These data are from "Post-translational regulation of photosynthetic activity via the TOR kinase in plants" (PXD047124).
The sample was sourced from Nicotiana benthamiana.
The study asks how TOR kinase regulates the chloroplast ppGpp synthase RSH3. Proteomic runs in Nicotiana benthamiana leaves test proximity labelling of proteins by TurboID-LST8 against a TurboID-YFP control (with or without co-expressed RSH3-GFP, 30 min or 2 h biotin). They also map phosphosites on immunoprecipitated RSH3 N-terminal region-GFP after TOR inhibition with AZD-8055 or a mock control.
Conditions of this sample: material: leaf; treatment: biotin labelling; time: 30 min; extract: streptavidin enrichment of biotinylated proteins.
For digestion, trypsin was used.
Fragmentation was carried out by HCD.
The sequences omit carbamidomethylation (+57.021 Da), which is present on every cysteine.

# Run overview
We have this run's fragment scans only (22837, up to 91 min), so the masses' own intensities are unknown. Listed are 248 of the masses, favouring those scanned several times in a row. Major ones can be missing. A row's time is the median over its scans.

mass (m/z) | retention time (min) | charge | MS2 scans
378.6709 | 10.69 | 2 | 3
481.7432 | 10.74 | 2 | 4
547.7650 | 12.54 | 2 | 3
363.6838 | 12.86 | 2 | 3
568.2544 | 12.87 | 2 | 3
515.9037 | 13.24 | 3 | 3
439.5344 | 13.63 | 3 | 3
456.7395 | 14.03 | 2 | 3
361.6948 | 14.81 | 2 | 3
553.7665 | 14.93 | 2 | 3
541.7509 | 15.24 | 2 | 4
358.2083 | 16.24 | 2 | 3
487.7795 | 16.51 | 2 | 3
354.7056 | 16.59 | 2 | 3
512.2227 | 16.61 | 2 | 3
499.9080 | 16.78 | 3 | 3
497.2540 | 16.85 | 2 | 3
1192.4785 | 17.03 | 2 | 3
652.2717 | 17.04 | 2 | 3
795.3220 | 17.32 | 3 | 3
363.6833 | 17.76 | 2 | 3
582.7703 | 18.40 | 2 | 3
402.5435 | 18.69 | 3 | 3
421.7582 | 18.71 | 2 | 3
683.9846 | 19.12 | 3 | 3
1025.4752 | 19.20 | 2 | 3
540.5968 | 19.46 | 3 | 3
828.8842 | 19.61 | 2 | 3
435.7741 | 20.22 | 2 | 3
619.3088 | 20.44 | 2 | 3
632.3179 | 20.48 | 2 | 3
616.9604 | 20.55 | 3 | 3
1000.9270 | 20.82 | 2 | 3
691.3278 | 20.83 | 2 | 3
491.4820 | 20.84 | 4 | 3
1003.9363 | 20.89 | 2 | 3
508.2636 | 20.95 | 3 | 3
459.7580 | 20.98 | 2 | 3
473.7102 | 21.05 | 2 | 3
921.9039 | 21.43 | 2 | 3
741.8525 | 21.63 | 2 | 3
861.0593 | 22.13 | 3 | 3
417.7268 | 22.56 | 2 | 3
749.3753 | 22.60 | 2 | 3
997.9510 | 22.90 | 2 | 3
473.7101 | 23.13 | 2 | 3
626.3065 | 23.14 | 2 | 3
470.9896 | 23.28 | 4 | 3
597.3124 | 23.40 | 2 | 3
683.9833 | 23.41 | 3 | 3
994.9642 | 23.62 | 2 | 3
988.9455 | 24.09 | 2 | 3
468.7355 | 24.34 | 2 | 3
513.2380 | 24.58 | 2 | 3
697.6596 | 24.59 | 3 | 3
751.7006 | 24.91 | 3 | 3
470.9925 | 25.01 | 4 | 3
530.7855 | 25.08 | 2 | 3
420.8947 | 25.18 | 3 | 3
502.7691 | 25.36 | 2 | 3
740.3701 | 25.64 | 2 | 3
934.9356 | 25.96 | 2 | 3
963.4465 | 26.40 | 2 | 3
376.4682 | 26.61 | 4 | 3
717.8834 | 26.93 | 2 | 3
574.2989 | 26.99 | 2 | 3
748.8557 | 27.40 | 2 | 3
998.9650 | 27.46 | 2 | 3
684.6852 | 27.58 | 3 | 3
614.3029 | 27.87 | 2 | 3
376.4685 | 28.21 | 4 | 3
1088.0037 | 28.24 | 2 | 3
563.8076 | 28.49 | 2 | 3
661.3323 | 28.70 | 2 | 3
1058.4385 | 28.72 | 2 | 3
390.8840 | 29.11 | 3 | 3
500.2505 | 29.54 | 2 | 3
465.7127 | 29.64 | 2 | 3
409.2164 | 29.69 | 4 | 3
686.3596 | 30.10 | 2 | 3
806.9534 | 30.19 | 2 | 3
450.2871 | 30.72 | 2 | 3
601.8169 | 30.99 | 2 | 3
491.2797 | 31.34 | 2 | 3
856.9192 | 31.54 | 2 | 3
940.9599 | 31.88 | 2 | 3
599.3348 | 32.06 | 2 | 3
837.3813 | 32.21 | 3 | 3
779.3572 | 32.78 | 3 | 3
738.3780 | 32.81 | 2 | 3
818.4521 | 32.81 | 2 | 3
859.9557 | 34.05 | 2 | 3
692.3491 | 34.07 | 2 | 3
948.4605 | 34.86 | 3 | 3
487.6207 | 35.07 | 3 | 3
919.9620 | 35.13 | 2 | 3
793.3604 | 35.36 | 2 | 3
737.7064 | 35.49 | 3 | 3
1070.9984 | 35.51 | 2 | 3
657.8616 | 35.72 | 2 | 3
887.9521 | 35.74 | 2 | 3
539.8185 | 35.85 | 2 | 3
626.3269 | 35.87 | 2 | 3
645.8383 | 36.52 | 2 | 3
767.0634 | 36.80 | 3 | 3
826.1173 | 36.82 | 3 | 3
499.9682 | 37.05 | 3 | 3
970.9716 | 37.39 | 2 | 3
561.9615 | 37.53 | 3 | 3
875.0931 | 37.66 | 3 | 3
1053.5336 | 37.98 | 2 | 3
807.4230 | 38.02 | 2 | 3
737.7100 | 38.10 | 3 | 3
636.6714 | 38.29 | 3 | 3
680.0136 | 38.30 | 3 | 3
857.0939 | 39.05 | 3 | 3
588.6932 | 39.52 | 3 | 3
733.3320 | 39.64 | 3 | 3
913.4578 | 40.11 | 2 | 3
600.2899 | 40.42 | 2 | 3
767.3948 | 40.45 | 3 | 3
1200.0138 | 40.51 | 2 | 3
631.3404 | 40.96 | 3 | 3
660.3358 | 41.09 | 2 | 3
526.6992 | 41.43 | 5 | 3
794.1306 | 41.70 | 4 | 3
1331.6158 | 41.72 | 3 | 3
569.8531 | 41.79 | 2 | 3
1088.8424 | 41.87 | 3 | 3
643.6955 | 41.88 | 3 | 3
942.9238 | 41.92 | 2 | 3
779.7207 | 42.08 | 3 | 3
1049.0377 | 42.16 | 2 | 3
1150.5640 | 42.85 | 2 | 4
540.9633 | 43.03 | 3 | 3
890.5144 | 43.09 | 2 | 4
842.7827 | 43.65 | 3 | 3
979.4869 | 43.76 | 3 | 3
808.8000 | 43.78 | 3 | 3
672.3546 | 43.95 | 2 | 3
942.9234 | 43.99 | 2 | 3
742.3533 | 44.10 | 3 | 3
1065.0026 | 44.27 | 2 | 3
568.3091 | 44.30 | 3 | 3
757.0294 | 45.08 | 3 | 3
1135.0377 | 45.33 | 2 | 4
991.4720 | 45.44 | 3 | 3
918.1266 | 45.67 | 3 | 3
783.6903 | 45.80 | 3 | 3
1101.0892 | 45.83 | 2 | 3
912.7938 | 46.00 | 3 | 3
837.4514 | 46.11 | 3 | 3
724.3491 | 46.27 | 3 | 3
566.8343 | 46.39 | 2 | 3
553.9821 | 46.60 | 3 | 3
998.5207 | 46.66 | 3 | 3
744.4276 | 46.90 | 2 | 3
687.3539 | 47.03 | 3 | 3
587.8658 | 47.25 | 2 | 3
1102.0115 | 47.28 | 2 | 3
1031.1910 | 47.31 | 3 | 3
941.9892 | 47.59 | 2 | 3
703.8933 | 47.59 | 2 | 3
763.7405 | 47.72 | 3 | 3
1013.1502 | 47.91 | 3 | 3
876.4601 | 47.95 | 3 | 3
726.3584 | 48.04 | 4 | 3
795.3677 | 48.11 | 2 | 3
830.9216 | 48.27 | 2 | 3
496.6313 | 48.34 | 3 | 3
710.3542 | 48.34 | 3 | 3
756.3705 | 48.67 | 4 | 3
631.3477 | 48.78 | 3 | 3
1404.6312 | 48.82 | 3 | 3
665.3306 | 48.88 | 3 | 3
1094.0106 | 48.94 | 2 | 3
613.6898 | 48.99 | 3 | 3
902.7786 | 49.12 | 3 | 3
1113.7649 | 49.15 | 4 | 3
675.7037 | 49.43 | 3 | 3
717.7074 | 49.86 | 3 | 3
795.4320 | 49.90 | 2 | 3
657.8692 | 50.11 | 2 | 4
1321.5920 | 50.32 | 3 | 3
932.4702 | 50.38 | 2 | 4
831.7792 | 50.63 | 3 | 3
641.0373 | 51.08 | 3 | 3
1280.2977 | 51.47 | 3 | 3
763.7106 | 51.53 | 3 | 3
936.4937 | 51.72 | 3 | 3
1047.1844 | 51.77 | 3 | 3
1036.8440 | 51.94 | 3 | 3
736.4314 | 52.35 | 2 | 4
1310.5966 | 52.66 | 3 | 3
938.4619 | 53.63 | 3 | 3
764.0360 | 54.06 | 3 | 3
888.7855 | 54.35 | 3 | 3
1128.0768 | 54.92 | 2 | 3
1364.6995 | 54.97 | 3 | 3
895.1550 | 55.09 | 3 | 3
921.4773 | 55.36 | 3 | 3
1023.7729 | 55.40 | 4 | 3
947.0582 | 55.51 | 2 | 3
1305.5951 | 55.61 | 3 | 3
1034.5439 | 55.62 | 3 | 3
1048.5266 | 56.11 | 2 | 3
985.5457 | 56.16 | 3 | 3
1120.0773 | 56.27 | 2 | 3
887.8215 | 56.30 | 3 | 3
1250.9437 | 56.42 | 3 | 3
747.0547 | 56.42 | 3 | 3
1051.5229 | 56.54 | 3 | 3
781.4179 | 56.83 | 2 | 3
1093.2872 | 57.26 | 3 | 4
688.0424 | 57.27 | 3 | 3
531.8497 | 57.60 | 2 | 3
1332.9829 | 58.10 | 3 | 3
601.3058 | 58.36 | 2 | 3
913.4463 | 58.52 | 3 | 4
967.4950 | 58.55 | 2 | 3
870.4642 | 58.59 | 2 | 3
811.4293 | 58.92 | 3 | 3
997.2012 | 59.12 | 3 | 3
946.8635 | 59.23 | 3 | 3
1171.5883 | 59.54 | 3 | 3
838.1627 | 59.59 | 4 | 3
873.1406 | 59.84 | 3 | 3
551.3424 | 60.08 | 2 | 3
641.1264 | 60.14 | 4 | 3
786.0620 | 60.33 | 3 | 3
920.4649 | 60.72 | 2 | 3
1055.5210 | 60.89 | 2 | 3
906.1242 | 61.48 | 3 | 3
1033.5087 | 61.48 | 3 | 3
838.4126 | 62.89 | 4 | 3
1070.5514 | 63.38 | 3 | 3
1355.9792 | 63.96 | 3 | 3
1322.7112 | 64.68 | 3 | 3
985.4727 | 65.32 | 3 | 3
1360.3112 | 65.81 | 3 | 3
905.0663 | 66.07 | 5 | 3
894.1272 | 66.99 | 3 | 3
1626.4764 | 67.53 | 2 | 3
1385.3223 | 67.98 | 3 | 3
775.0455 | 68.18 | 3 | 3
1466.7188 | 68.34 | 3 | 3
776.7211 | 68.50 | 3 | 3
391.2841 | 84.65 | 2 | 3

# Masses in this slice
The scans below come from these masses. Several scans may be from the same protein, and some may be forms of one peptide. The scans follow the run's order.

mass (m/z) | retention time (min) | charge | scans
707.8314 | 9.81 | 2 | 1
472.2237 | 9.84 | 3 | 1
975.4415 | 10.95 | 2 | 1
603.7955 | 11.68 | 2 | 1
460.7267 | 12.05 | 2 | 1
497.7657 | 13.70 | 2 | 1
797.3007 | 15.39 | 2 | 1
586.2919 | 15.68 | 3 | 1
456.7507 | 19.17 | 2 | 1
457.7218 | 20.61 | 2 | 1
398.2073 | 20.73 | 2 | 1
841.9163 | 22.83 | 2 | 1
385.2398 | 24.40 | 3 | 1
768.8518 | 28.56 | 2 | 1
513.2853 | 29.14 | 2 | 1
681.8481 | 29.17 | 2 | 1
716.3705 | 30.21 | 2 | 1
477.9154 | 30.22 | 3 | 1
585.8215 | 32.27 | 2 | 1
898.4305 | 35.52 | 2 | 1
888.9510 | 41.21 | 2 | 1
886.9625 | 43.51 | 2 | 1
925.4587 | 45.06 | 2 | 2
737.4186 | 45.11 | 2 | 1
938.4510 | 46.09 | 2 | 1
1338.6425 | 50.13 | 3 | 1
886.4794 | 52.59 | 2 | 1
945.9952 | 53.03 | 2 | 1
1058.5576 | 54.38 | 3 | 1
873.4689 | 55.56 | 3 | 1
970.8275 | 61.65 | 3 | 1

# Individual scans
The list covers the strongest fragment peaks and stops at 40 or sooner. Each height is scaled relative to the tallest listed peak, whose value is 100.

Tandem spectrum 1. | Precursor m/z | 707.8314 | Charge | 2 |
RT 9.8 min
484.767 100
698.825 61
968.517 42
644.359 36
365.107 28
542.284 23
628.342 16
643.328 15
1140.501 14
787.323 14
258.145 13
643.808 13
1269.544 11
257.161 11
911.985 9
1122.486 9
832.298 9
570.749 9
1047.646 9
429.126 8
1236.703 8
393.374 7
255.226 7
Candidates:
1. ESDDPSRPQQQK: 0.90
From: Elongation factor Ts, mitochondrial (LOC104245598, A0A1U7Y8T5, Nicotiana sylvestris)
Assignments:
- y2-18, 257.161
- y2-17, 258.145
- b4-18, 429.126
- y8(2+), 484.767
- y9(2+), 542.284
- b10(2+), 570.749
- y5, 628.342
- parent-18(2+), 698.825
- b7, 787.323
- y8, 968.517
- b10-18, 1122.486
- b10, 1140.501

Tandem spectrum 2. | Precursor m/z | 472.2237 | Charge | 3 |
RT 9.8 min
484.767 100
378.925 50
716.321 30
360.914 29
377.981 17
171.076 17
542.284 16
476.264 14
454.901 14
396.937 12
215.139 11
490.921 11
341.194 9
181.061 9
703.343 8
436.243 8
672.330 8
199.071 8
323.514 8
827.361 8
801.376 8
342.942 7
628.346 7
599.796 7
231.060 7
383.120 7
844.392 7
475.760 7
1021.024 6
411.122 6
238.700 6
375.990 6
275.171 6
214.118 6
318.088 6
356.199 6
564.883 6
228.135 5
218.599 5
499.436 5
The same neutral mass as scan 1, in a different charge state and at about the same time. Recurring here: that scan's y5, y8(2+) and y9(2+).
Candidates:
1. ESDDPSRPQQQK: 0.99
From: Elongation factor Ts, mitochondrial (LOC104245598, A0A1U7Y8T5, Nicotiana sylvestris)
Assignments:
- b2-18, 199.071
- y2, 275.171
- int(PSR), 341.194
- y7(2+), 436.243
- y8-18(2+), 475.760
- y8(2+), 484.767
- y9(2+), 542.284
- y10(2+), 599.796
- y5, 628.346

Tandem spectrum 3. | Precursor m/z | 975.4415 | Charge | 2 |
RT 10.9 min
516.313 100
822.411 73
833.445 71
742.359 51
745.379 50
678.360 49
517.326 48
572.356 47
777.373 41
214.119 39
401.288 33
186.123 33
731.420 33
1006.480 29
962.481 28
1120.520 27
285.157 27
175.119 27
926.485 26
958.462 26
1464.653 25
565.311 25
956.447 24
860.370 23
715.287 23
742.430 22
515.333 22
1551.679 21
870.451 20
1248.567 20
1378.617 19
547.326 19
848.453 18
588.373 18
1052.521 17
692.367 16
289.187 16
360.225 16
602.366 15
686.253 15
Candidates:
1. NVANSSEQNGTASSNEAAAK: 0.99
From: Elongation factor Ts, mitochondrial (LOC104245598, A0A1U7Y8T5, Nicotiana sylvestris)
Assignments:
- a2, 186.123
- b2, 214.119
- b3, 285.157
- y3, 289.187
- y4, 360.225
- y8, 777.373
- y18-17(2+), 860.370
- y11, 1006.480
- y12, 1120.520
- y15, 1464.653
- y16, 1551.679

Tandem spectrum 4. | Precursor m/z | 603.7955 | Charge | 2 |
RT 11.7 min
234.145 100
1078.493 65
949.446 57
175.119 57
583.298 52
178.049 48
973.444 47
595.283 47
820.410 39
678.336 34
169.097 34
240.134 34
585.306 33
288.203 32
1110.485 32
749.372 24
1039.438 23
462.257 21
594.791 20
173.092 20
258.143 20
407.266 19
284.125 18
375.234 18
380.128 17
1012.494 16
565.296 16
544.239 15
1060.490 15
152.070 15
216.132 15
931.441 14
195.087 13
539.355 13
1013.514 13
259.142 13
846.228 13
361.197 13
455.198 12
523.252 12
Candidates:
1. KEEAASELDSK: 0.99
From: Elongation factor Ts, mitochondrial (LOC104245598, A0A1U7Y8T5, Nicotiana sylvestris)
Assignments:
- y2-18, 216.132
- y2, 234.145
- b2-18, 240.134
- b2, 258.143
- y4, 462.257
- parent-18(2+), 594.791
- parent-17(2+), 595.283
- y6, 678.336
- y7, 749.372
- y8, 820.410
- y9-18, 931.441
- y9, 949.446
- b9, 973.444
- b10, 1060.490
- y10, 1078.493

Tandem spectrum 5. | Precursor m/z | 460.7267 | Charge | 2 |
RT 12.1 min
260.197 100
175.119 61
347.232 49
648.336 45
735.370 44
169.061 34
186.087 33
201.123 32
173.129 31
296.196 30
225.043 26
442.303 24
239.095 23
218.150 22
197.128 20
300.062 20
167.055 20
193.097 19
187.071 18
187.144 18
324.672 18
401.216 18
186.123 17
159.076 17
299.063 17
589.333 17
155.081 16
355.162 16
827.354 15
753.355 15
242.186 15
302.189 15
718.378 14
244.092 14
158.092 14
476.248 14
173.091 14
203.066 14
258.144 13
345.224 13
Candidates:
1. GQSPEQFK: 0.40
From: pyridoxal kinase (LOC104248284, A0A1U7YI66, Nicotiana sylvestris), if the peptide is right
Assignments:
- a2, 158.092
- b2-17, 169.061
- b2, 186.087
- y5(2+), 324.672
- y5, 648.336
- y6, 735.370

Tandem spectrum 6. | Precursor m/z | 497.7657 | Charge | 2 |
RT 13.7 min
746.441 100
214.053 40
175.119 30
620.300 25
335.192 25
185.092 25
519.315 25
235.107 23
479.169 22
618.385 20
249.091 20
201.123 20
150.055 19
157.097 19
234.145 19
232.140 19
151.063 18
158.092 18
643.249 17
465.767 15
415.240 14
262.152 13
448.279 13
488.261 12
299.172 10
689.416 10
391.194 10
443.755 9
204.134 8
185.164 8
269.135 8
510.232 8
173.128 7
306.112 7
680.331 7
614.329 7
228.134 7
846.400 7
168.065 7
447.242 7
Candidates:
1. TM(ox)GAVALTSK: 0.99
From: acetylornithine transaminase (LOC104246380, A0A1U7Y8P3, Nicotiana sylvestris)
Assignments:
- b2-64, 185.092
- int(GAV), 228.134
- y2, 234.145
- b2, 249.091
- int(GAVA), 299.172
- b3, 306.112
- y3, 335.192
- y9-64(2+), 415.240
- y9(2+), 447.242
- y4, 448.279
- parent-64(2+), 465.767
- y5, 519.315
- y6, 618.385
- y7, 689.416
- y8, 746.441
Further peaks fit a co-eluting peptide: DFEHNPETQESR/3 at m/z 496.88, with y1 175.119, y2 262.152, y3 391.194, y5 620.300, b5 643.249, y7 846.400

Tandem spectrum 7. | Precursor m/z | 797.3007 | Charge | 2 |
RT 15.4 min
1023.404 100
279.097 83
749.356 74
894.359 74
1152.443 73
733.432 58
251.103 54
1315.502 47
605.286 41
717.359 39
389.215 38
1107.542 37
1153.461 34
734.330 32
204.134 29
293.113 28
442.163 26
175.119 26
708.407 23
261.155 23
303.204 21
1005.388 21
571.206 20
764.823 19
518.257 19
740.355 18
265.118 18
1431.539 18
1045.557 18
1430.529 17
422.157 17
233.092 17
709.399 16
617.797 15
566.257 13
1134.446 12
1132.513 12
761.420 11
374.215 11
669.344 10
Candidates:
1. YDYEECESEGANK: 0.99
From: phosphoglucomutase (alpha-D-glucose-1,6-bisphosphate-dependent) (LOC104232687, A0A1U7X081, Nicotiana sylvestris)
Assignments:
- a2, 251.103
- y2, 261.155
- int(YE-28), 265.118
- b2, 279.097
- int(YE), 293.113
- y4, 389.215
- int(YEE), 422.157
- b3, 442.163
- y5, 518.257
- b4, 571.206
- y6, 605.286
- y7, 734.330
- y8, 894.359
- y9-18, 1005.388
- y9, 1023.404
- y10-18, 1134.446
- y10, 1152.443
- y11, 1315.502
- y12, 1430.529
- y12 isotope, 1431.539

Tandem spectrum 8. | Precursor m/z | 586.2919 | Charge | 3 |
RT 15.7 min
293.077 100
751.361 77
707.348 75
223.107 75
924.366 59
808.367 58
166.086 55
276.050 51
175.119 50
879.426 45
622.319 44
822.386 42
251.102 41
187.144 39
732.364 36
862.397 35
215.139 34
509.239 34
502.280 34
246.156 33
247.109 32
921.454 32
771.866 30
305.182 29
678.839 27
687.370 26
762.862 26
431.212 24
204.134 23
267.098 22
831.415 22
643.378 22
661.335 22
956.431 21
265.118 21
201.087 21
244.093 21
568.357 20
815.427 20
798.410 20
Candidates:
1. ITEGPDEEDKPQITGK: 0.90
From: Enhancer of mRNA-decapping protein 4-like (LOC104212448, A0A1U7UVF3, Nicotiana sylvestris)
Assignments:
- a2, 187.144
- y2, 204.134
- b2, 215.139
- y3, 305.182
- y6, 643.378
- y12(2+), 678.839
- y13(2+), 707.348
- y14-18(2+), 762.862
- y14(2+), 771.866
- y15(2+), 822.386

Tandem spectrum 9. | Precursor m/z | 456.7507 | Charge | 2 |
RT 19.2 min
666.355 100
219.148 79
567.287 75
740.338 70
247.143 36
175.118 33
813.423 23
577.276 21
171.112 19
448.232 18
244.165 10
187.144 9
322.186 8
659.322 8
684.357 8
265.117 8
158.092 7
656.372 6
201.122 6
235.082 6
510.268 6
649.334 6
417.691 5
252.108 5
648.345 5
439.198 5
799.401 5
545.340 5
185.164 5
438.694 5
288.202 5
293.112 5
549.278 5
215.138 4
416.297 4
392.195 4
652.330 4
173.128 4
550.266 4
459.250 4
Candidates:
1. VFVGTYAR: 0.99
From: acetylornithine transaminase (LOC104246380, A0A1U7Y8P3, Nicotiana sylvestris)
Assignments:
- y1-17, 158.092
- y1, 175.118
- a2, 219.148
- b2, 247.143
- int(TY), 265.117
- y3-17, 392.195
- parent-17(2+), 448.232
- y4, 510.268
- y5-18, 549.278
- y5, 567.287
- y6-18, 648.345
- b6-18, 649.334
- y6, 666.355
- y7, 813.423

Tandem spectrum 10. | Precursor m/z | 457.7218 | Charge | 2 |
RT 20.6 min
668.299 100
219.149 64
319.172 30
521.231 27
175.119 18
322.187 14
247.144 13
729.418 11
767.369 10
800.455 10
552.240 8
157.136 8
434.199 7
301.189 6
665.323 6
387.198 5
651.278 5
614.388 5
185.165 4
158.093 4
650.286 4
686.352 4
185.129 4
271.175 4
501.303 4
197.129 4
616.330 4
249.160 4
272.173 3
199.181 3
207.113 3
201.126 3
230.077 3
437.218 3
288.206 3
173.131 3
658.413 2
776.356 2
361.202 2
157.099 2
Candidates:
1. FVFSDGSR: 0.99
From: phosphoglucomutase (alpha-D-glucose-1,6-bisphosphate-dependent) (LOC104232687, A0A1U7X081, Nicotiana sylvestris)
Assignments:
- y1-17, 158.093
- y1, 175.119
- a2, 219.149
- b2, 247.144
- y3, 319.172
- y4, 434.199
- y5, 521.231
- y6-18, 650.286
- y6-17, 651.278
- y6, 668.299
- y7, 767.369

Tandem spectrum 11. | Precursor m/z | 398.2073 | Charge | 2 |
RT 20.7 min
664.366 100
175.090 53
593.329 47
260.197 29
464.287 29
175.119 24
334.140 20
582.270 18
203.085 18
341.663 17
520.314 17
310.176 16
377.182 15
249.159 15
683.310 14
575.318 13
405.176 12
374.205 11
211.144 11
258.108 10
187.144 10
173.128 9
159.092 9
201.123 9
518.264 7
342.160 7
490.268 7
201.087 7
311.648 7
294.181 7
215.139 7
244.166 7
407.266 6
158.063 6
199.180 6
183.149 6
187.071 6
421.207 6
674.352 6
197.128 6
Candidates:
1. MAEGFLK: 0.70
2. MAEGIFK: 0.20
More than one peptide fits the precursor and some of the fragments.
Assignments, taking the likeliest candidate:
- a2, 175.090
- int(EG), 187.071
- int(AE), 201.087
- b2, 203.085
- int(AEG), 258.108
- y2, 260.197
- int(EGF), 334.140
- int(AEGF), 405.176
- y3, 407.266
- y4, 464.287
- y5-18, 575.318
- y5, 593.329
- y6, 664.366

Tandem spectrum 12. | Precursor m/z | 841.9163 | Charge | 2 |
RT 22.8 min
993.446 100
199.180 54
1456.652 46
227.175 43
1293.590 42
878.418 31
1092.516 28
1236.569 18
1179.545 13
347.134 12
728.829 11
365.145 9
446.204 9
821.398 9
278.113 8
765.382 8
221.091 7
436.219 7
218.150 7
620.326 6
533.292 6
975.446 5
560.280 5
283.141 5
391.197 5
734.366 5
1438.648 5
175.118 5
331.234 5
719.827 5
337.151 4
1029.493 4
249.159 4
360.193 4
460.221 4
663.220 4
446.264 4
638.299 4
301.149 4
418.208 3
Candidates:
1. IIYGGSVN(deam)GSNSSDLAK: 0.99
From: Triosephosphate isomerase, chloroplastic-like (LOC104235952, A0A1U7XMB3, Nicotiana sylvestris)
Assignments:
- a2, 199.180
- y2, 218.150
- int(YG), 221.091
- b2, 227.175
- int(YGG), 278.113
- int(GGSV), 301.149
- y3, 331.234
- int(YGGS), 365.145
- int(IYGG), 391.197
- y4, 446.264
- y5, 533.292
- y6, 620.326
- y14-18(2+), 638.299
- y15-18(2+), 719.827
- y15(2+), 728.829
- y7, 734.366
- y8, 821.398
- y9, 878.418
- y10, 993.446
- y11, 1092.516
- y12, 1179.545
- y13, 1236.569
- y14, 1293.590
- y15-18, 1438.648
- y15, 1456.652

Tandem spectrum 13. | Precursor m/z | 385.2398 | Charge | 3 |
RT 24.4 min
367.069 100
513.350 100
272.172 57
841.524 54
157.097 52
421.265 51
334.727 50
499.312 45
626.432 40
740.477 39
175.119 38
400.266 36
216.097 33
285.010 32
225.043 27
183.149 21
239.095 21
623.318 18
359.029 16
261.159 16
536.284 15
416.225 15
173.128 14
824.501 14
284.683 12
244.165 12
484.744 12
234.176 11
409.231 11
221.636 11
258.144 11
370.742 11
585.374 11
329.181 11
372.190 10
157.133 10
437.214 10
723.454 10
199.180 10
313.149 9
Candidates:
1. GVGVTNILKPR: 0.99
From: 5-oxoprolinase (LOC104235860, A0A1U7X7C9, Nicotiana sylvestris)
Assignments:
- b2, 157.097
- y1, 175.119
- int(TN), 216.097
- int(GVT), 258.144
- y2, 272.172
- int(TNI), 329.181
- y6(2+), 370.742
- int(GVTN), 372.190
- y3, 400.266
- y7(2+), 421.265
- y9(2+), 499.312
- y4, 513.350
- y5, 626.432
- y6-17, 723.454
- y6, 740.477
- y7-17, 824.501
- y7, 841.524

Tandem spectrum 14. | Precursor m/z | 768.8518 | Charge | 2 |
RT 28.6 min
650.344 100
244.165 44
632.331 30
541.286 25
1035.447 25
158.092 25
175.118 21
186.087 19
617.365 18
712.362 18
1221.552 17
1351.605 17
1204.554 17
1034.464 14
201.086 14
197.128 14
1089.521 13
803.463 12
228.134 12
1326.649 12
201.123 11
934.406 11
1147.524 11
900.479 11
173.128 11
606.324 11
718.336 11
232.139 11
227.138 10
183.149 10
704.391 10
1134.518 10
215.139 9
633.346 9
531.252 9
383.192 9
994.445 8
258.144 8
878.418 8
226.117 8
Candidates:
1. NAFDDDQNPYLPK: 0.90
From: Asparagine synthetase [glutamine-hydrolyzing] (LOC104211620, A0A1U7VB05, Nicotiana sylvestris)
Assignments:
- a2, 158.092
- b2, 186.087
- y2-17, 227.138
- y2, 244.165
- y5, 617.365
- y9, 1089.521
- y10, 1204.554
- y11, 1351.605

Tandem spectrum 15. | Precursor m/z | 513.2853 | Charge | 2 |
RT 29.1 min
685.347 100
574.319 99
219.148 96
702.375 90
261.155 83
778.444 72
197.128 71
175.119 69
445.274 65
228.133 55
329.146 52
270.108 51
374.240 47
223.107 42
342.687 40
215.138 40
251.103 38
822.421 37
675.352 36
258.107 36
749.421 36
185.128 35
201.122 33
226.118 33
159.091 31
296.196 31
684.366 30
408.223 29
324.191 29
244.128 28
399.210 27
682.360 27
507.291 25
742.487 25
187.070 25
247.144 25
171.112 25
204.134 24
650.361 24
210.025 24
Candidates:
1. (pyro)-QLVQEALNK: 0.99
From: Patellin-3-like (LOC104224248, A0A1U7W6C0, Nicotiana sylvestris)
Assignments:
- a2, 197.128
- y2-17, 244.128
- y2, 261.155
- a3, 296.196
- b3, 324.191
- int(QEA), 329.146
- y6-18(2+), 342.687
- y3, 374.240
- y4, 445.274
- y5, 574.319
- y6-18, 684.366
- y6-17, 685.347
- y6, 702.375

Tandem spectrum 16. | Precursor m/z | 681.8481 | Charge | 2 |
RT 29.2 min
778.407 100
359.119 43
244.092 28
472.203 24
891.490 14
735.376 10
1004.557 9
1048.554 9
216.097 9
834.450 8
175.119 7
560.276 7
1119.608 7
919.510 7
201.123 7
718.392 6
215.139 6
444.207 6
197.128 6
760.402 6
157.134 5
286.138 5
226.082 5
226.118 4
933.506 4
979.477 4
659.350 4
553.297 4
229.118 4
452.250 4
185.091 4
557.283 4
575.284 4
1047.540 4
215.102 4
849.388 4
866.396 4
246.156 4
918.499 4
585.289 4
Candidates:
1. NEDLIPGATFTGK: 0.99
From: Elongation factor Ts, mitochondrial (LOC104245598, A0A1U7Y8T5, Nicotiana sylvestris)
Assignments:
- int(DL-28), 201.123
- a2, 216.097
- b2-18, 226.082
- int(PGA), 226.118
- int(DL), 229.118
- b2, 244.092
- b3, 359.119
- a4, 444.207
- y4, 452.250
- b4, 472.203
- y5, 553.297
- int(PGATFT), 575.284
- b5, 585.289
- y8-18, 760.402
- y8, 778.407
- y9, 891.490
- y11, 1119.608

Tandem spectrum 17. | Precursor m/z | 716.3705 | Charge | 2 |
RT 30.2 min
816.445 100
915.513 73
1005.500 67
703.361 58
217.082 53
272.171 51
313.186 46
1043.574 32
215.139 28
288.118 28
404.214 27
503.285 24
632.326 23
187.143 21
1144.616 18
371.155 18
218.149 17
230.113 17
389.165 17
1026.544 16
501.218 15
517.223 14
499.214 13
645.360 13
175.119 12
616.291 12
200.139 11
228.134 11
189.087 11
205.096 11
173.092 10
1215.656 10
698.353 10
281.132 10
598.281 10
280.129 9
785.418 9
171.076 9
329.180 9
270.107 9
Candidates:
1. TDATQVLAEVGEAK: 0.99
From: Ribulose bisphosphate carboxylase small subunit, chloroplastic (LOC107771723, Q84QE5, Nicotiana tabacum)
Assignments:
- int(AT), 173.092
- a2, 189.087
- y2-18, 200.139
- b2, 217.082
- y2, 218.149
- int(QV), 228.134
- int(TQ), 230.113
- b3-18, 270.107
- b3, 288.118
- y3-18, 329.180
- b4-18, 371.155
- b4, 389.165
- y4, 404.214
- b5-18, 499.214
- y5, 503.285
- b5, 517.223
- b6-18, 598.281
- b6, 616.291
- y6, 632.326
- y7, 703.361
- y8, 816.445
- y9, 915.513
- y10-17, 1026.544
- y10, 1043.574
- y11, 1144.616
- y12, 1215.656

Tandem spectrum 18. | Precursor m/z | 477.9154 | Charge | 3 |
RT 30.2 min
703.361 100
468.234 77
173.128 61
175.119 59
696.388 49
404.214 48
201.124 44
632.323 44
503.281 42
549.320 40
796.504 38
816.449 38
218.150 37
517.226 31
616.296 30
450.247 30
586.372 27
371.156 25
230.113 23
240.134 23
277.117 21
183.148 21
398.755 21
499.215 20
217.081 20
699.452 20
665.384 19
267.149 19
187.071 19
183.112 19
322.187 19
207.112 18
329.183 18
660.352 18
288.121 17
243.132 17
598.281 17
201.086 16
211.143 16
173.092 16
The same neutral mass as scan 17, at another charge and at about the same time. Recurring here: scan 17's b5, b6, y2, y4, y5, y6, y7 and y8.
Candidates:
1. TDATQVLAEVGEAK: 0.99
From: Ribulose bisphosphate carboxylase small subunit, chloroplastic (LOC107771723, Q84QE5, Nicotiana tabacum)
Assignments:
- int(AT), 173.092
- int(DA), 187.071
- int(AE), 201.086
- y2-17, 201.124
- b2, 217.081
- y2, 218.150
- int(TQ), 230.113
- b3, 288.121
- y3-18, 329.183
- b4-18, 371.156
- y4, 404.214
- b5-18, 499.215
- y5, 503.281
- b5, 517.226
- b6-18, 598.281
- b6, 616.296
- y6, 632.323
- y7, 703.361
- y8, 816.449

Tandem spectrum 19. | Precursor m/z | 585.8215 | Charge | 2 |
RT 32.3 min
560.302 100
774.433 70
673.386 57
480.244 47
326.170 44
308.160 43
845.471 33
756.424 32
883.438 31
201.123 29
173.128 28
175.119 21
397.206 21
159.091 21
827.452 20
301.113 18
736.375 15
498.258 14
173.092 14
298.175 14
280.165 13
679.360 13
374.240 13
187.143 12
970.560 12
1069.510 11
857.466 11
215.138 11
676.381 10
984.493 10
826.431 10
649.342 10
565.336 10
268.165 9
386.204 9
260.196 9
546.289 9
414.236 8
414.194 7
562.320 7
Candidates:
1. (pyro)-QTIATIGENIK: 0.99
From: Elongation factor Ts, mitochondrial (LOC104245598, A0A1U7Y8T5, Nicotiana sylvestris)
Assignments:
- int(AT), 173.092
- int(TI-28), 187.143
- int(TI), 215.138
- y2, 260.196
- a3, 298.175
- int(GEN), 301.113
- b3-18, 308.160
- b3, 326.170
- y3, 374.240
- b4, 397.206
- int(IGEN), 414.194
- y8-18(2+), 414.236
- b5-18, 480.244
- b5, 498.258
- y5, 560.302
- y6, 673.386
- y7-18, 756.424
- y7, 774.433
- y8, 845.471

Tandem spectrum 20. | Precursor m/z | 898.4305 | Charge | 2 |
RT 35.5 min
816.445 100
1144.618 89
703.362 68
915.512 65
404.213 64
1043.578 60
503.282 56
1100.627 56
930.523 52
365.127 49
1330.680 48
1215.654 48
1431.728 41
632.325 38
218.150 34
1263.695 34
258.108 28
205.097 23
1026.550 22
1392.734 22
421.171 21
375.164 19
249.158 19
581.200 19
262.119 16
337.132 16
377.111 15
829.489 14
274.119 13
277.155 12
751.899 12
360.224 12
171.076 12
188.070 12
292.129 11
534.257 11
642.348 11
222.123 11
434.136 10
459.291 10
Compared with scan 17, this peptide measures about 364.12 Da heavier. The peaks in common include scan 17's y5, y6, y7, y8, y9, y10, y11 and y12. Shifted by that mass: that scan's b2 to 581.200 (b5 here).
Candidates:
1. FGCTDATQVLAEVGEAK: 0.99
From: Ribulose bisphosphate carboxylase small subunit, chloroplastic (LOC107771723, Q84QE5, Nicotiana tabacum)
Assignments:
- b2, 205.097
- y2, 218.150
- int(GEA), 258.108
- a3, 337.132
- b3, 365.127
- int(CTD), 377.111
- y4, 404.213
- int(GCTD), 434.136
- y5, 503.282
- b5, 581.200
- y6, 632.325
- y7, 703.362
- y8, 816.445
- y9, 915.512
- y10-17, 1026.550
- y10, 1043.578
- y11, 1144.618
- y12, 1215.654
- y13, 1330.680
- y14, 1431.728

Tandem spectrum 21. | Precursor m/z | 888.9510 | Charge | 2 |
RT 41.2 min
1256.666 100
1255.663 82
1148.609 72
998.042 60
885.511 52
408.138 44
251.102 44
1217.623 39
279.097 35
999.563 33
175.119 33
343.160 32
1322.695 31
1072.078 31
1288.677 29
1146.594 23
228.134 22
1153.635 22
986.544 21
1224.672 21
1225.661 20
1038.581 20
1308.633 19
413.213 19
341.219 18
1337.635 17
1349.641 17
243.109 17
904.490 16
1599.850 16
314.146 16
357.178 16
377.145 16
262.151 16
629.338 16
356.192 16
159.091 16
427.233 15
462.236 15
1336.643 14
Candidates:
1. NGGFLAAM(ox)NPLNTVVSR: 0.90
From: Uncharacterized protein LOC104235495 (LOC104235495, A0A1U7XM61, Nicotiana sylvestris)
Assignments:
- y1, 175.119
- y2, 262.151
- y8, 885.511
- y9, 999.563
- y10, 1146.594
- y11-64, 1153.635
- y11, 1217.623
- y12-64, 1224.672
- y12, 1288.677

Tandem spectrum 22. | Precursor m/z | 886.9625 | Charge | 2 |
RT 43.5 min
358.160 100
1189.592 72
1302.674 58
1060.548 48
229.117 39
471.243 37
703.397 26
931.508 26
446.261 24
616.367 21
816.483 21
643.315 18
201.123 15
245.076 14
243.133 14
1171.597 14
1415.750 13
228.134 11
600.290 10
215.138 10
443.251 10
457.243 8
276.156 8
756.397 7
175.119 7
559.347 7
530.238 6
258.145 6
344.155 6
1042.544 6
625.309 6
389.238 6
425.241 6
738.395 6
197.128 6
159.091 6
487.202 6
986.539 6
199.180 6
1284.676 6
Candidates:
1. IDELLEEDLSGLGLEK: 0.99
From: Patellin-3-like (LOC104224248, A0A1U7W6C0, Nicotiana sylvestris)
Assignments:
- a2, 201.123
- int(EL-28), 215.138
- int(GLG), 228.134
- b2, 229.117
- int(EL), 243.133
- int(DE), 245.076
- y2-18, 258.145
- y2, 276.156
- b3, 358.160
- y3, 389.238
- a4, 443.251
- y4, 446.261
- b4, 471.243
- int(LEED), 487.202
- y5, 559.347
- y6, 616.367
- y7, 703.397
- y8, 816.483
- y9, 931.508
- y10-18, 1042.544
- y10, 1060.548
- y11, 1189.592
- y12-18, 1284.676
- y12, 1302.674
- y13, 1415.750

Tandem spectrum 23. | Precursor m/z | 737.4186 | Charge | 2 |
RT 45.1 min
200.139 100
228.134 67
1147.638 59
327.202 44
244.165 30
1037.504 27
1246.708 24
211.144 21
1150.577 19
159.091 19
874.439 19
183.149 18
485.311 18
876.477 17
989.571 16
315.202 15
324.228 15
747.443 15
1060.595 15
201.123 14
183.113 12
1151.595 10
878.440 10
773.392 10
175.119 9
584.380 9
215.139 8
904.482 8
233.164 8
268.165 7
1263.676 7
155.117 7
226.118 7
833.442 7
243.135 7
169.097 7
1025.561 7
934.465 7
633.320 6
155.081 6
Candidates:
1. NLVSALEYVGLAPK: 0.99
From: Methyltransferase (LOC104213731, A0A1U7V5B8, Nicotiana sylvestris)
Assignments:
- int(AP), 169.097
- a2, 200.139
- int(LE-28), 215.139
- b2, 228.134
- int(LE), 243.135
- y2, 244.165
- y3, 315.202
- b3, 327.202
- y5, 485.311
- y6, 584.380
- y7, 747.443
- y8, 876.477
- y9, 989.571
- y10, 1060.595
- y11, 1147.638
- y12, 1246.708

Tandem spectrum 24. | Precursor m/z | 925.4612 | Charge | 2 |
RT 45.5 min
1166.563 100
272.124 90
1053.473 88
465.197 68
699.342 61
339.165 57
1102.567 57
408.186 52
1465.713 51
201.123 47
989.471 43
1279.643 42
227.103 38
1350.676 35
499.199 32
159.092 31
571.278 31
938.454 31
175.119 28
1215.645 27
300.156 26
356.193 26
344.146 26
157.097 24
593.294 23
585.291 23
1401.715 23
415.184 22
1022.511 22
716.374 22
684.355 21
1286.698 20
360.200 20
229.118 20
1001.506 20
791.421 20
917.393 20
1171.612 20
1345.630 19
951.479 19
Candidates:
1. GVDLDALLDM(ox)STDELVK: 0.99
From: 40S ribosomal protein S15-like (LOC104234324, A0A1U7X1Z5, Nicotiana sylvestris)
Assignments:
- b2, 157.097
- b3, 272.124
- int(LDA), 300.156
- int(DLD), 344.146
- int(DLDA), 415.184
- b6, 571.278
- b7, 684.355
- y7, 791.421
- y8, 938.454
- y9-64, 989.471
- y9, 1053.473
- y10-64, 1102.567
- y10, 1166.563
- y11-64, 1215.645
- y11, 1279.643
- y12, 1350.676
- y13-64, 1401.715
- y13, 1465.713

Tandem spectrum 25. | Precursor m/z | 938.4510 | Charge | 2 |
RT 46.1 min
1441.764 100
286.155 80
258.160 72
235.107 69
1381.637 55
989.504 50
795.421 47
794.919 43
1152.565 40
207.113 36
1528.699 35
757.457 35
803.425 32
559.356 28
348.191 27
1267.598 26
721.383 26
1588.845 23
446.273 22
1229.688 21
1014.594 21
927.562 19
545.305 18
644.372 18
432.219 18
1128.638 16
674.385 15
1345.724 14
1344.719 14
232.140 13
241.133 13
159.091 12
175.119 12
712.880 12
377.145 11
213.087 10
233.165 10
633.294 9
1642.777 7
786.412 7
Candidates:
1. AYLFNDYWEDIGTIR: 0.99
From: Glucose-1-phosphate adenylyltransferase (LOC104212497, A0A1U7UVM1, Nicotiana sylvestris)
Assignments:
- Imm-W, 159.091
- y1, 175.119
- a2, 207.113
- b2, 235.107
- b3, 348.191
- int(FND), 377.145
- y4, 446.273
- y5, 559.356
- y6, 674.385
- y7, 803.425
- y8, 989.504
- y9, 1152.565
- y10, 1267.598
- y11, 1381.637
- y12, 1528.699
Further peaks fit a co-eluting peptide: WVFPDTNSGIIVLAEGR/2 at m/z 937.49, with y2 232.140, b2 286.155, y4 432.219, y5 545.305, y6 644.372, y7 757.457, y9 927.562, y10 1014.594, y11 1128.638, y12 1229.688, y13 1344.719, y14 1441.764

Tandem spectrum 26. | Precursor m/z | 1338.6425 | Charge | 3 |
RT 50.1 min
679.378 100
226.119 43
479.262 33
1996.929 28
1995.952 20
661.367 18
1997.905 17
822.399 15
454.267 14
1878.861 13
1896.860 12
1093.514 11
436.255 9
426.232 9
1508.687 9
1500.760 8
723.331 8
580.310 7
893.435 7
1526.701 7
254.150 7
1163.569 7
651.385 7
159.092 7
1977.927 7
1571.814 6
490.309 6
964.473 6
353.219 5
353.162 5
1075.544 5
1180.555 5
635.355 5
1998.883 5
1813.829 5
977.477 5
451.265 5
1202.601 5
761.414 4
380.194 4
Candidates: unassigned

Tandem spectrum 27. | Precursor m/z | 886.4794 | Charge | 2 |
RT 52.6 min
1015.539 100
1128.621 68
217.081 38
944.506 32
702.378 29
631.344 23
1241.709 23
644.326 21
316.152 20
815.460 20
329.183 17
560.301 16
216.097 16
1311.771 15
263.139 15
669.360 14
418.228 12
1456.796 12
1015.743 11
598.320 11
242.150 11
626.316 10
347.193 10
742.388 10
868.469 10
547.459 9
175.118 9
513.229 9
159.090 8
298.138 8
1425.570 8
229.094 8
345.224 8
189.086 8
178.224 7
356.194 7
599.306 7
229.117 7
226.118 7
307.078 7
Candidates:
1. SEVSQLIAELAAAAAAEK: 0.99
From: Uncharacterized protein LOC104210232 (LOC104210232, A0A1U7UT42, Nicotiana sylvestris)
Assignments:
- a2, 189.086
- int(SQ), 216.097
- b2, 217.081
- int(EV), 229.117
- int(QL), 242.150
- b3-18, 298.138
- b3, 316.152
- y3-18, 329.183
- y3, 347.193
- y4, 418.228
- b5-18, 513.229
- y6, 560.301
- b6-18, 626.316
- y7, 631.344
- b6, 644.326
- y8, 702.378
- y9, 815.460
- y10, 944.506
- y11, 1015.539
- y12, 1128.621
- y13, 1241.709
- y15, 1456.796

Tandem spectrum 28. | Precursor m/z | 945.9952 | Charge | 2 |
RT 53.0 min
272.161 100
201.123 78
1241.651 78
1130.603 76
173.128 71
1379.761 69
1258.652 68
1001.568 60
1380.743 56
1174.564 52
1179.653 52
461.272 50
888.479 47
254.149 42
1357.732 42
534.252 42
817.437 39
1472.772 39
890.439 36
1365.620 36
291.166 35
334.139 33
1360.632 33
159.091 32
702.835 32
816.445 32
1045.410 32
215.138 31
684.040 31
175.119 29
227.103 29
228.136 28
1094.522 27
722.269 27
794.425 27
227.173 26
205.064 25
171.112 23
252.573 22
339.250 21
Candidates:
1. SLAFDVQELADQLGLGSK: 0.99
From: Uncharacterized protein LOC104219833 isoform X1 (LOC104219833, A0A1U7W2M7, Nicotiana sylvestris)
Assignments:
- int(LG), 171.112
- a2, 173.128
- b2, 201.123
- int(VQ), 228.136
- b3-18, 254.149
- b3, 272.161
- y3, 291.166
- int(AFD), 334.139
- y5, 461.272
- b5, 534.252
- y8, 817.437
- y9, 888.479
- y10, 1001.568
- y11, 1130.603
- y12-17, 1241.651
- y12, 1258.652
- y13, 1357.732
- y14, 1472.772

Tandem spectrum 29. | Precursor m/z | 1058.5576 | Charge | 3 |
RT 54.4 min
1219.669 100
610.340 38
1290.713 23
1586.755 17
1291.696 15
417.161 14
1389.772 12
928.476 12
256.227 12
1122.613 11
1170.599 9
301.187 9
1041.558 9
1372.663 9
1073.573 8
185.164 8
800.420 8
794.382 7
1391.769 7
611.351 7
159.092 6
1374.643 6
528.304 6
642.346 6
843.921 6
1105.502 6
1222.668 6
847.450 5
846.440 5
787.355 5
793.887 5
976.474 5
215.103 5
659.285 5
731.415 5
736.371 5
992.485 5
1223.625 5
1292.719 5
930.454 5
Candidates:
1. LVSDLNSAQLESDVDVVVAPPFLYIDQVK: 0.90
From: Triosephosphate isomerase, chloroplastic-like (LOC104235952, A0A1U7XMB3, Nicotiana sylvestris)
Assignments:
- a2, 185.164
- int(DV), 215.103
- int(SDVD), 417.161
- b5, 528.304
- y10(2+), 610.340
- b6, 642.346
- int(PPFLYI), 731.415
- b8, 800.420
- b9, 928.476
- b10, 1041.558
- y9, 1122.613
- b11, 1170.599
- y10, 1219.669
- y11, 1290.713
- b13, 1372.663
- y12, 1389.772
- b15, 1586.755

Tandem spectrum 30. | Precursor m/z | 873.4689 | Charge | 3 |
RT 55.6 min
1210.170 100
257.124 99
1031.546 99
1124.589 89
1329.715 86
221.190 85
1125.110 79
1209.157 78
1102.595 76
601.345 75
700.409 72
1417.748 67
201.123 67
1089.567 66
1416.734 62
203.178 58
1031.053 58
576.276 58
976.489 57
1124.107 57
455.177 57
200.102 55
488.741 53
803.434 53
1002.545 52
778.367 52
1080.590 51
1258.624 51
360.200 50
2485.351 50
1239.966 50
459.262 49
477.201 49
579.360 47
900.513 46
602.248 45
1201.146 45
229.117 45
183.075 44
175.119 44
Candidates:
1. LM(ox)TDVPFGVLLSGGLDSSLVAAVANR: 0.99
From: Asparagine synthetase [glutamine-hydrolyzing] (LOC104211620, A0A1U7VB05, Nicotiana sylvestris)
Assignments:
- y1, 175.119
- y3, 360.200
- y4, 459.262
- b4, 477.201
- b5, 576.276
- y6, 601.345
- y7, 700.409
- y9, 900.513
- b9, 976.489
- b10, 1089.567
- y11, 1102.595
- y14, 1329.715
- y15, 1416.734
- y15 isotope, 1417.748

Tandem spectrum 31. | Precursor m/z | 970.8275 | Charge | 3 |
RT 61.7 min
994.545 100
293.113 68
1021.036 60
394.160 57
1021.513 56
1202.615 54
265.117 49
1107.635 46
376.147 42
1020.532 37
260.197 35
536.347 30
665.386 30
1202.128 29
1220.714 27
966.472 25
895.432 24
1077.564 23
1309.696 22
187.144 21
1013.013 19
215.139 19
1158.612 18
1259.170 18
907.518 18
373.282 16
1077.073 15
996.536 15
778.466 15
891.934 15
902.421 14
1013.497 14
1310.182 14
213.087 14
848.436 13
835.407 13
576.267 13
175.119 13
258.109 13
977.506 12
Candidates:
1. YETLSYLPDLSEEQLLSEIEYLLK with a sodium ion in place of a proton (+21.982 Da); the site is not settled: 0.90
From: Ribulose bisphosphate carboxylase small subunit, chloroplastic (LOC107771723, Q84QE5, Nicotiana tabacum)
Assignments:
- y3(2+), 187.144
- int(TL), 215.139
- int(EQ), 258.109
- y2, 260.197
- a2, 265.117
- b2, 293.113
- y3, 373.282
- b3-18, 376.147
- b3, 394.160
- y4, 536.347
- b5-18, 576.267
- y5, 665.386
- y6, 778.466
- y7, 907.518
- y8, 994.545
- y18(2+), 1077.564
- y9, 1107.635
- y20(2+), 1202.615
- y10, 1220.714

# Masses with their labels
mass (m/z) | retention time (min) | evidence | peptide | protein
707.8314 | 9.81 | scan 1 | ESDDPSRPQQQK | Elongation factor Ts, mitochondrial (A0A1U7Y8T5)
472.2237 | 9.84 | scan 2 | ESDDPSRPQQQK | Elongation factor Ts, mitochondrial (A0A1U7Y8T5)
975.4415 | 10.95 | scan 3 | NVANSSEQNGTASSNEAAAK | Elongation factor Ts, mitochondrial (A0A1U7Y8T5)
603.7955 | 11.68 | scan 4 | KEEAASELDSK | Elongation factor Ts, mitochondrial (A0A1U7Y8T5)
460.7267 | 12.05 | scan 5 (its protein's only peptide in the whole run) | GQSPEQFK (only a guess) | pyridoxal kinase (A0A1U7YI66), if the peptide is right (rests on one peptide)
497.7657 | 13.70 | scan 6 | TM(ox)GAVALTSK | acetylornithine transaminase (A0A1U7Y8P3)
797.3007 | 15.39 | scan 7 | YDYEECESEGANK | phosphoglucomutase (alpha-D-glucose-1,6-bisphosphate-dependent) (A0A1U7X081)
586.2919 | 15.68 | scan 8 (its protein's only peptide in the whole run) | ITEGPDEEDKPQITGK | Enhancer of mRNA-decapping protein 4-like (A0A1U7UVF3) (rests on one peptide)
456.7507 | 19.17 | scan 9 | VFVGTYAR | acetylornithine transaminase (A0A1U7Y8P3)
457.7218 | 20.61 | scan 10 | FVFSDGSR | phosphoglucomutase (alpha-D-glucose-1,6-bisphosphate-dependent) (A0A1U7X081)
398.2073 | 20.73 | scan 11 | MAEGFLK (uncertain) | -
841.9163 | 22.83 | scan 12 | IIYGGSVN(deam)GSNSSDLAK | Triosephosphate isomerase, chloroplastic-like (A0A1U7XMB3)
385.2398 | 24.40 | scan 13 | GVGVTNILKPR | 5-oxoprolinase (A0A1U7X7C9)
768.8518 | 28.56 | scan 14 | NAFDDDQNPYLPK | Asparagine synthetase [glutamine-hydrolyzing] (A0A1U7VB05)
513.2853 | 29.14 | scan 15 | (pyro)-QLVQEALNK | Patellin-3-like (A0A1U7W6C0)
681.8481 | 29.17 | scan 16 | NEDLIPGATFTGK | Elongation factor Ts, mitochondrial (A0A1U7Y8T5)
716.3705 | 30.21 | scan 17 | TDATQVLAEVGEAK | Ribulose bisphosphate carboxylase small subunit, chloroplastic (Q84QE5)
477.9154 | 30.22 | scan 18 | TDATQVLAEVGEAK | Ribulose bisphosphate carboxylase small subunit, chloroplastic (Q84QE5)
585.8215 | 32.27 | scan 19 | (pyro)-QTIATIGENIK | Elongation factor Ts, mitochondrial (A0A1U7Y8T5)
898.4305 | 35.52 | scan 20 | FGCTDATQVLAEVGEAK | Ribulose bisphosphate carboxylase small subunit, chloroplastic (Q84QE5)
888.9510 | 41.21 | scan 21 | NGGFLAAM(ox)NPLNTVVSR | Uncharacterized protein LOC104235495 (A0A1U7XM61)
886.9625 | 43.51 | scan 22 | IDELLEEDLSGLGLEK | Patellin-3-like (A0A1U7W6C0)
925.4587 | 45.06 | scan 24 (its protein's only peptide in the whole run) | GVDLDALLDM(ox)STDELVK | 40S ribosomal protein S15-like (A0A1U7X1Z5) (rests on one peptide)
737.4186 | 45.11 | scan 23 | NLVSALEYVGLAPK | Methyltransferase (A0A1U7V5B8)
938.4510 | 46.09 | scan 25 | AYLFNDYWEDIGTIR | Glucose-1-phosphate adenylyltransferase (A0A1U7UVM1)
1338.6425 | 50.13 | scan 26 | unlabelled | -
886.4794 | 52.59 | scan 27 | SEVSQLIAELAAAAAAEK | Uncharacterized protein LOC104210232 (A0A1U7UT42)
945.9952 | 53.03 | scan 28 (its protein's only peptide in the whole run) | SLAFDVQELADQLGLGSK | Uncharacterized protein LOC104219833 isoform X1 (A0A1U7W2M7) (rests on one peptide)
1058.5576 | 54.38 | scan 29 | LVSDLNSAQLESDVDVVVAPPFLYIDQVK | Triosephosphate isomerase, chloroplastic-like (A0A1U7XMB3)
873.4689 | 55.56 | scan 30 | LM(ox)TDVPFGVLLSGGLDSSLVAAVANR | Asparagine synthetase [glutamine-hydrolyzing] (A0A1U7VB05)
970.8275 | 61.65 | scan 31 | YETLSYLPDLSEEQLLSEIEYLLK plus a sodium ion in place of a proton (+21.982 Da), site not determined | Ribulose bisphosphate carboxylase small subunit, chloroplastic (Q84QE5)

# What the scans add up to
- Scans 1, 2, 3, 4, 16 and 19: 5 peptides of Elongation factor Ts, mitochondrial (LOC104245598, A0A1U7Y8T5, Nicotiana sylvestris). These scans cover residues 136-148, 212-223, 328-338, 571-590 and 765-775 of its 1040 residues.
- Scans 6 and 9: 2 peptides of acetylornithine transaminase (LOC104246380, A0A1U7Y8P3, Nicotiana sylvestris). These scans cover residues 71-78 and 203-212 of its 465 residues.
- Scans 7 and 10: 2 peptides of phosphoglucomutase (alpha-D-glucose-1,6-bisphosphate-dependent) (LOC104232687, A0A1U7X081, Nicotiana sylvestris). These scans cover residues 501-513 and 564-571 of its 634 residues.
- Scans 12 and 29: 2 peptides of Triosephosphate isomerase, chloroplastic-like (LOC104235952, A0A1U7XMB3, Nicotiana sylvestris). These scans cover residues 96-124 and 278-294 of its 327 residues.
- Scans 14 and 30: 2 peptides of Asparagine synthetase [glutamine-hydrolyzing] (LOC104211620, A0A1U7VB05, Nicotiana sylvestris). These scans cover residues 222-247 and 431-443 of its 581 residues.
- Scans 15 and 22: 2 peptides of Patellin-3-like (LOC104224248, A0A1U7W6C0, Nicotiana sylvestris). These scans cover residues 98-106 and 337-352 of its 631 residues.
- Scans 17, 18, 20 and 31: 3 peptides of Ribulose bisphosphate carboxylase small subunit, chloroplastic (LOC107771723, Q84QE5, Nicotiana tabacum). These scans cover residues 69-92 and 132-148 of its 180 residues.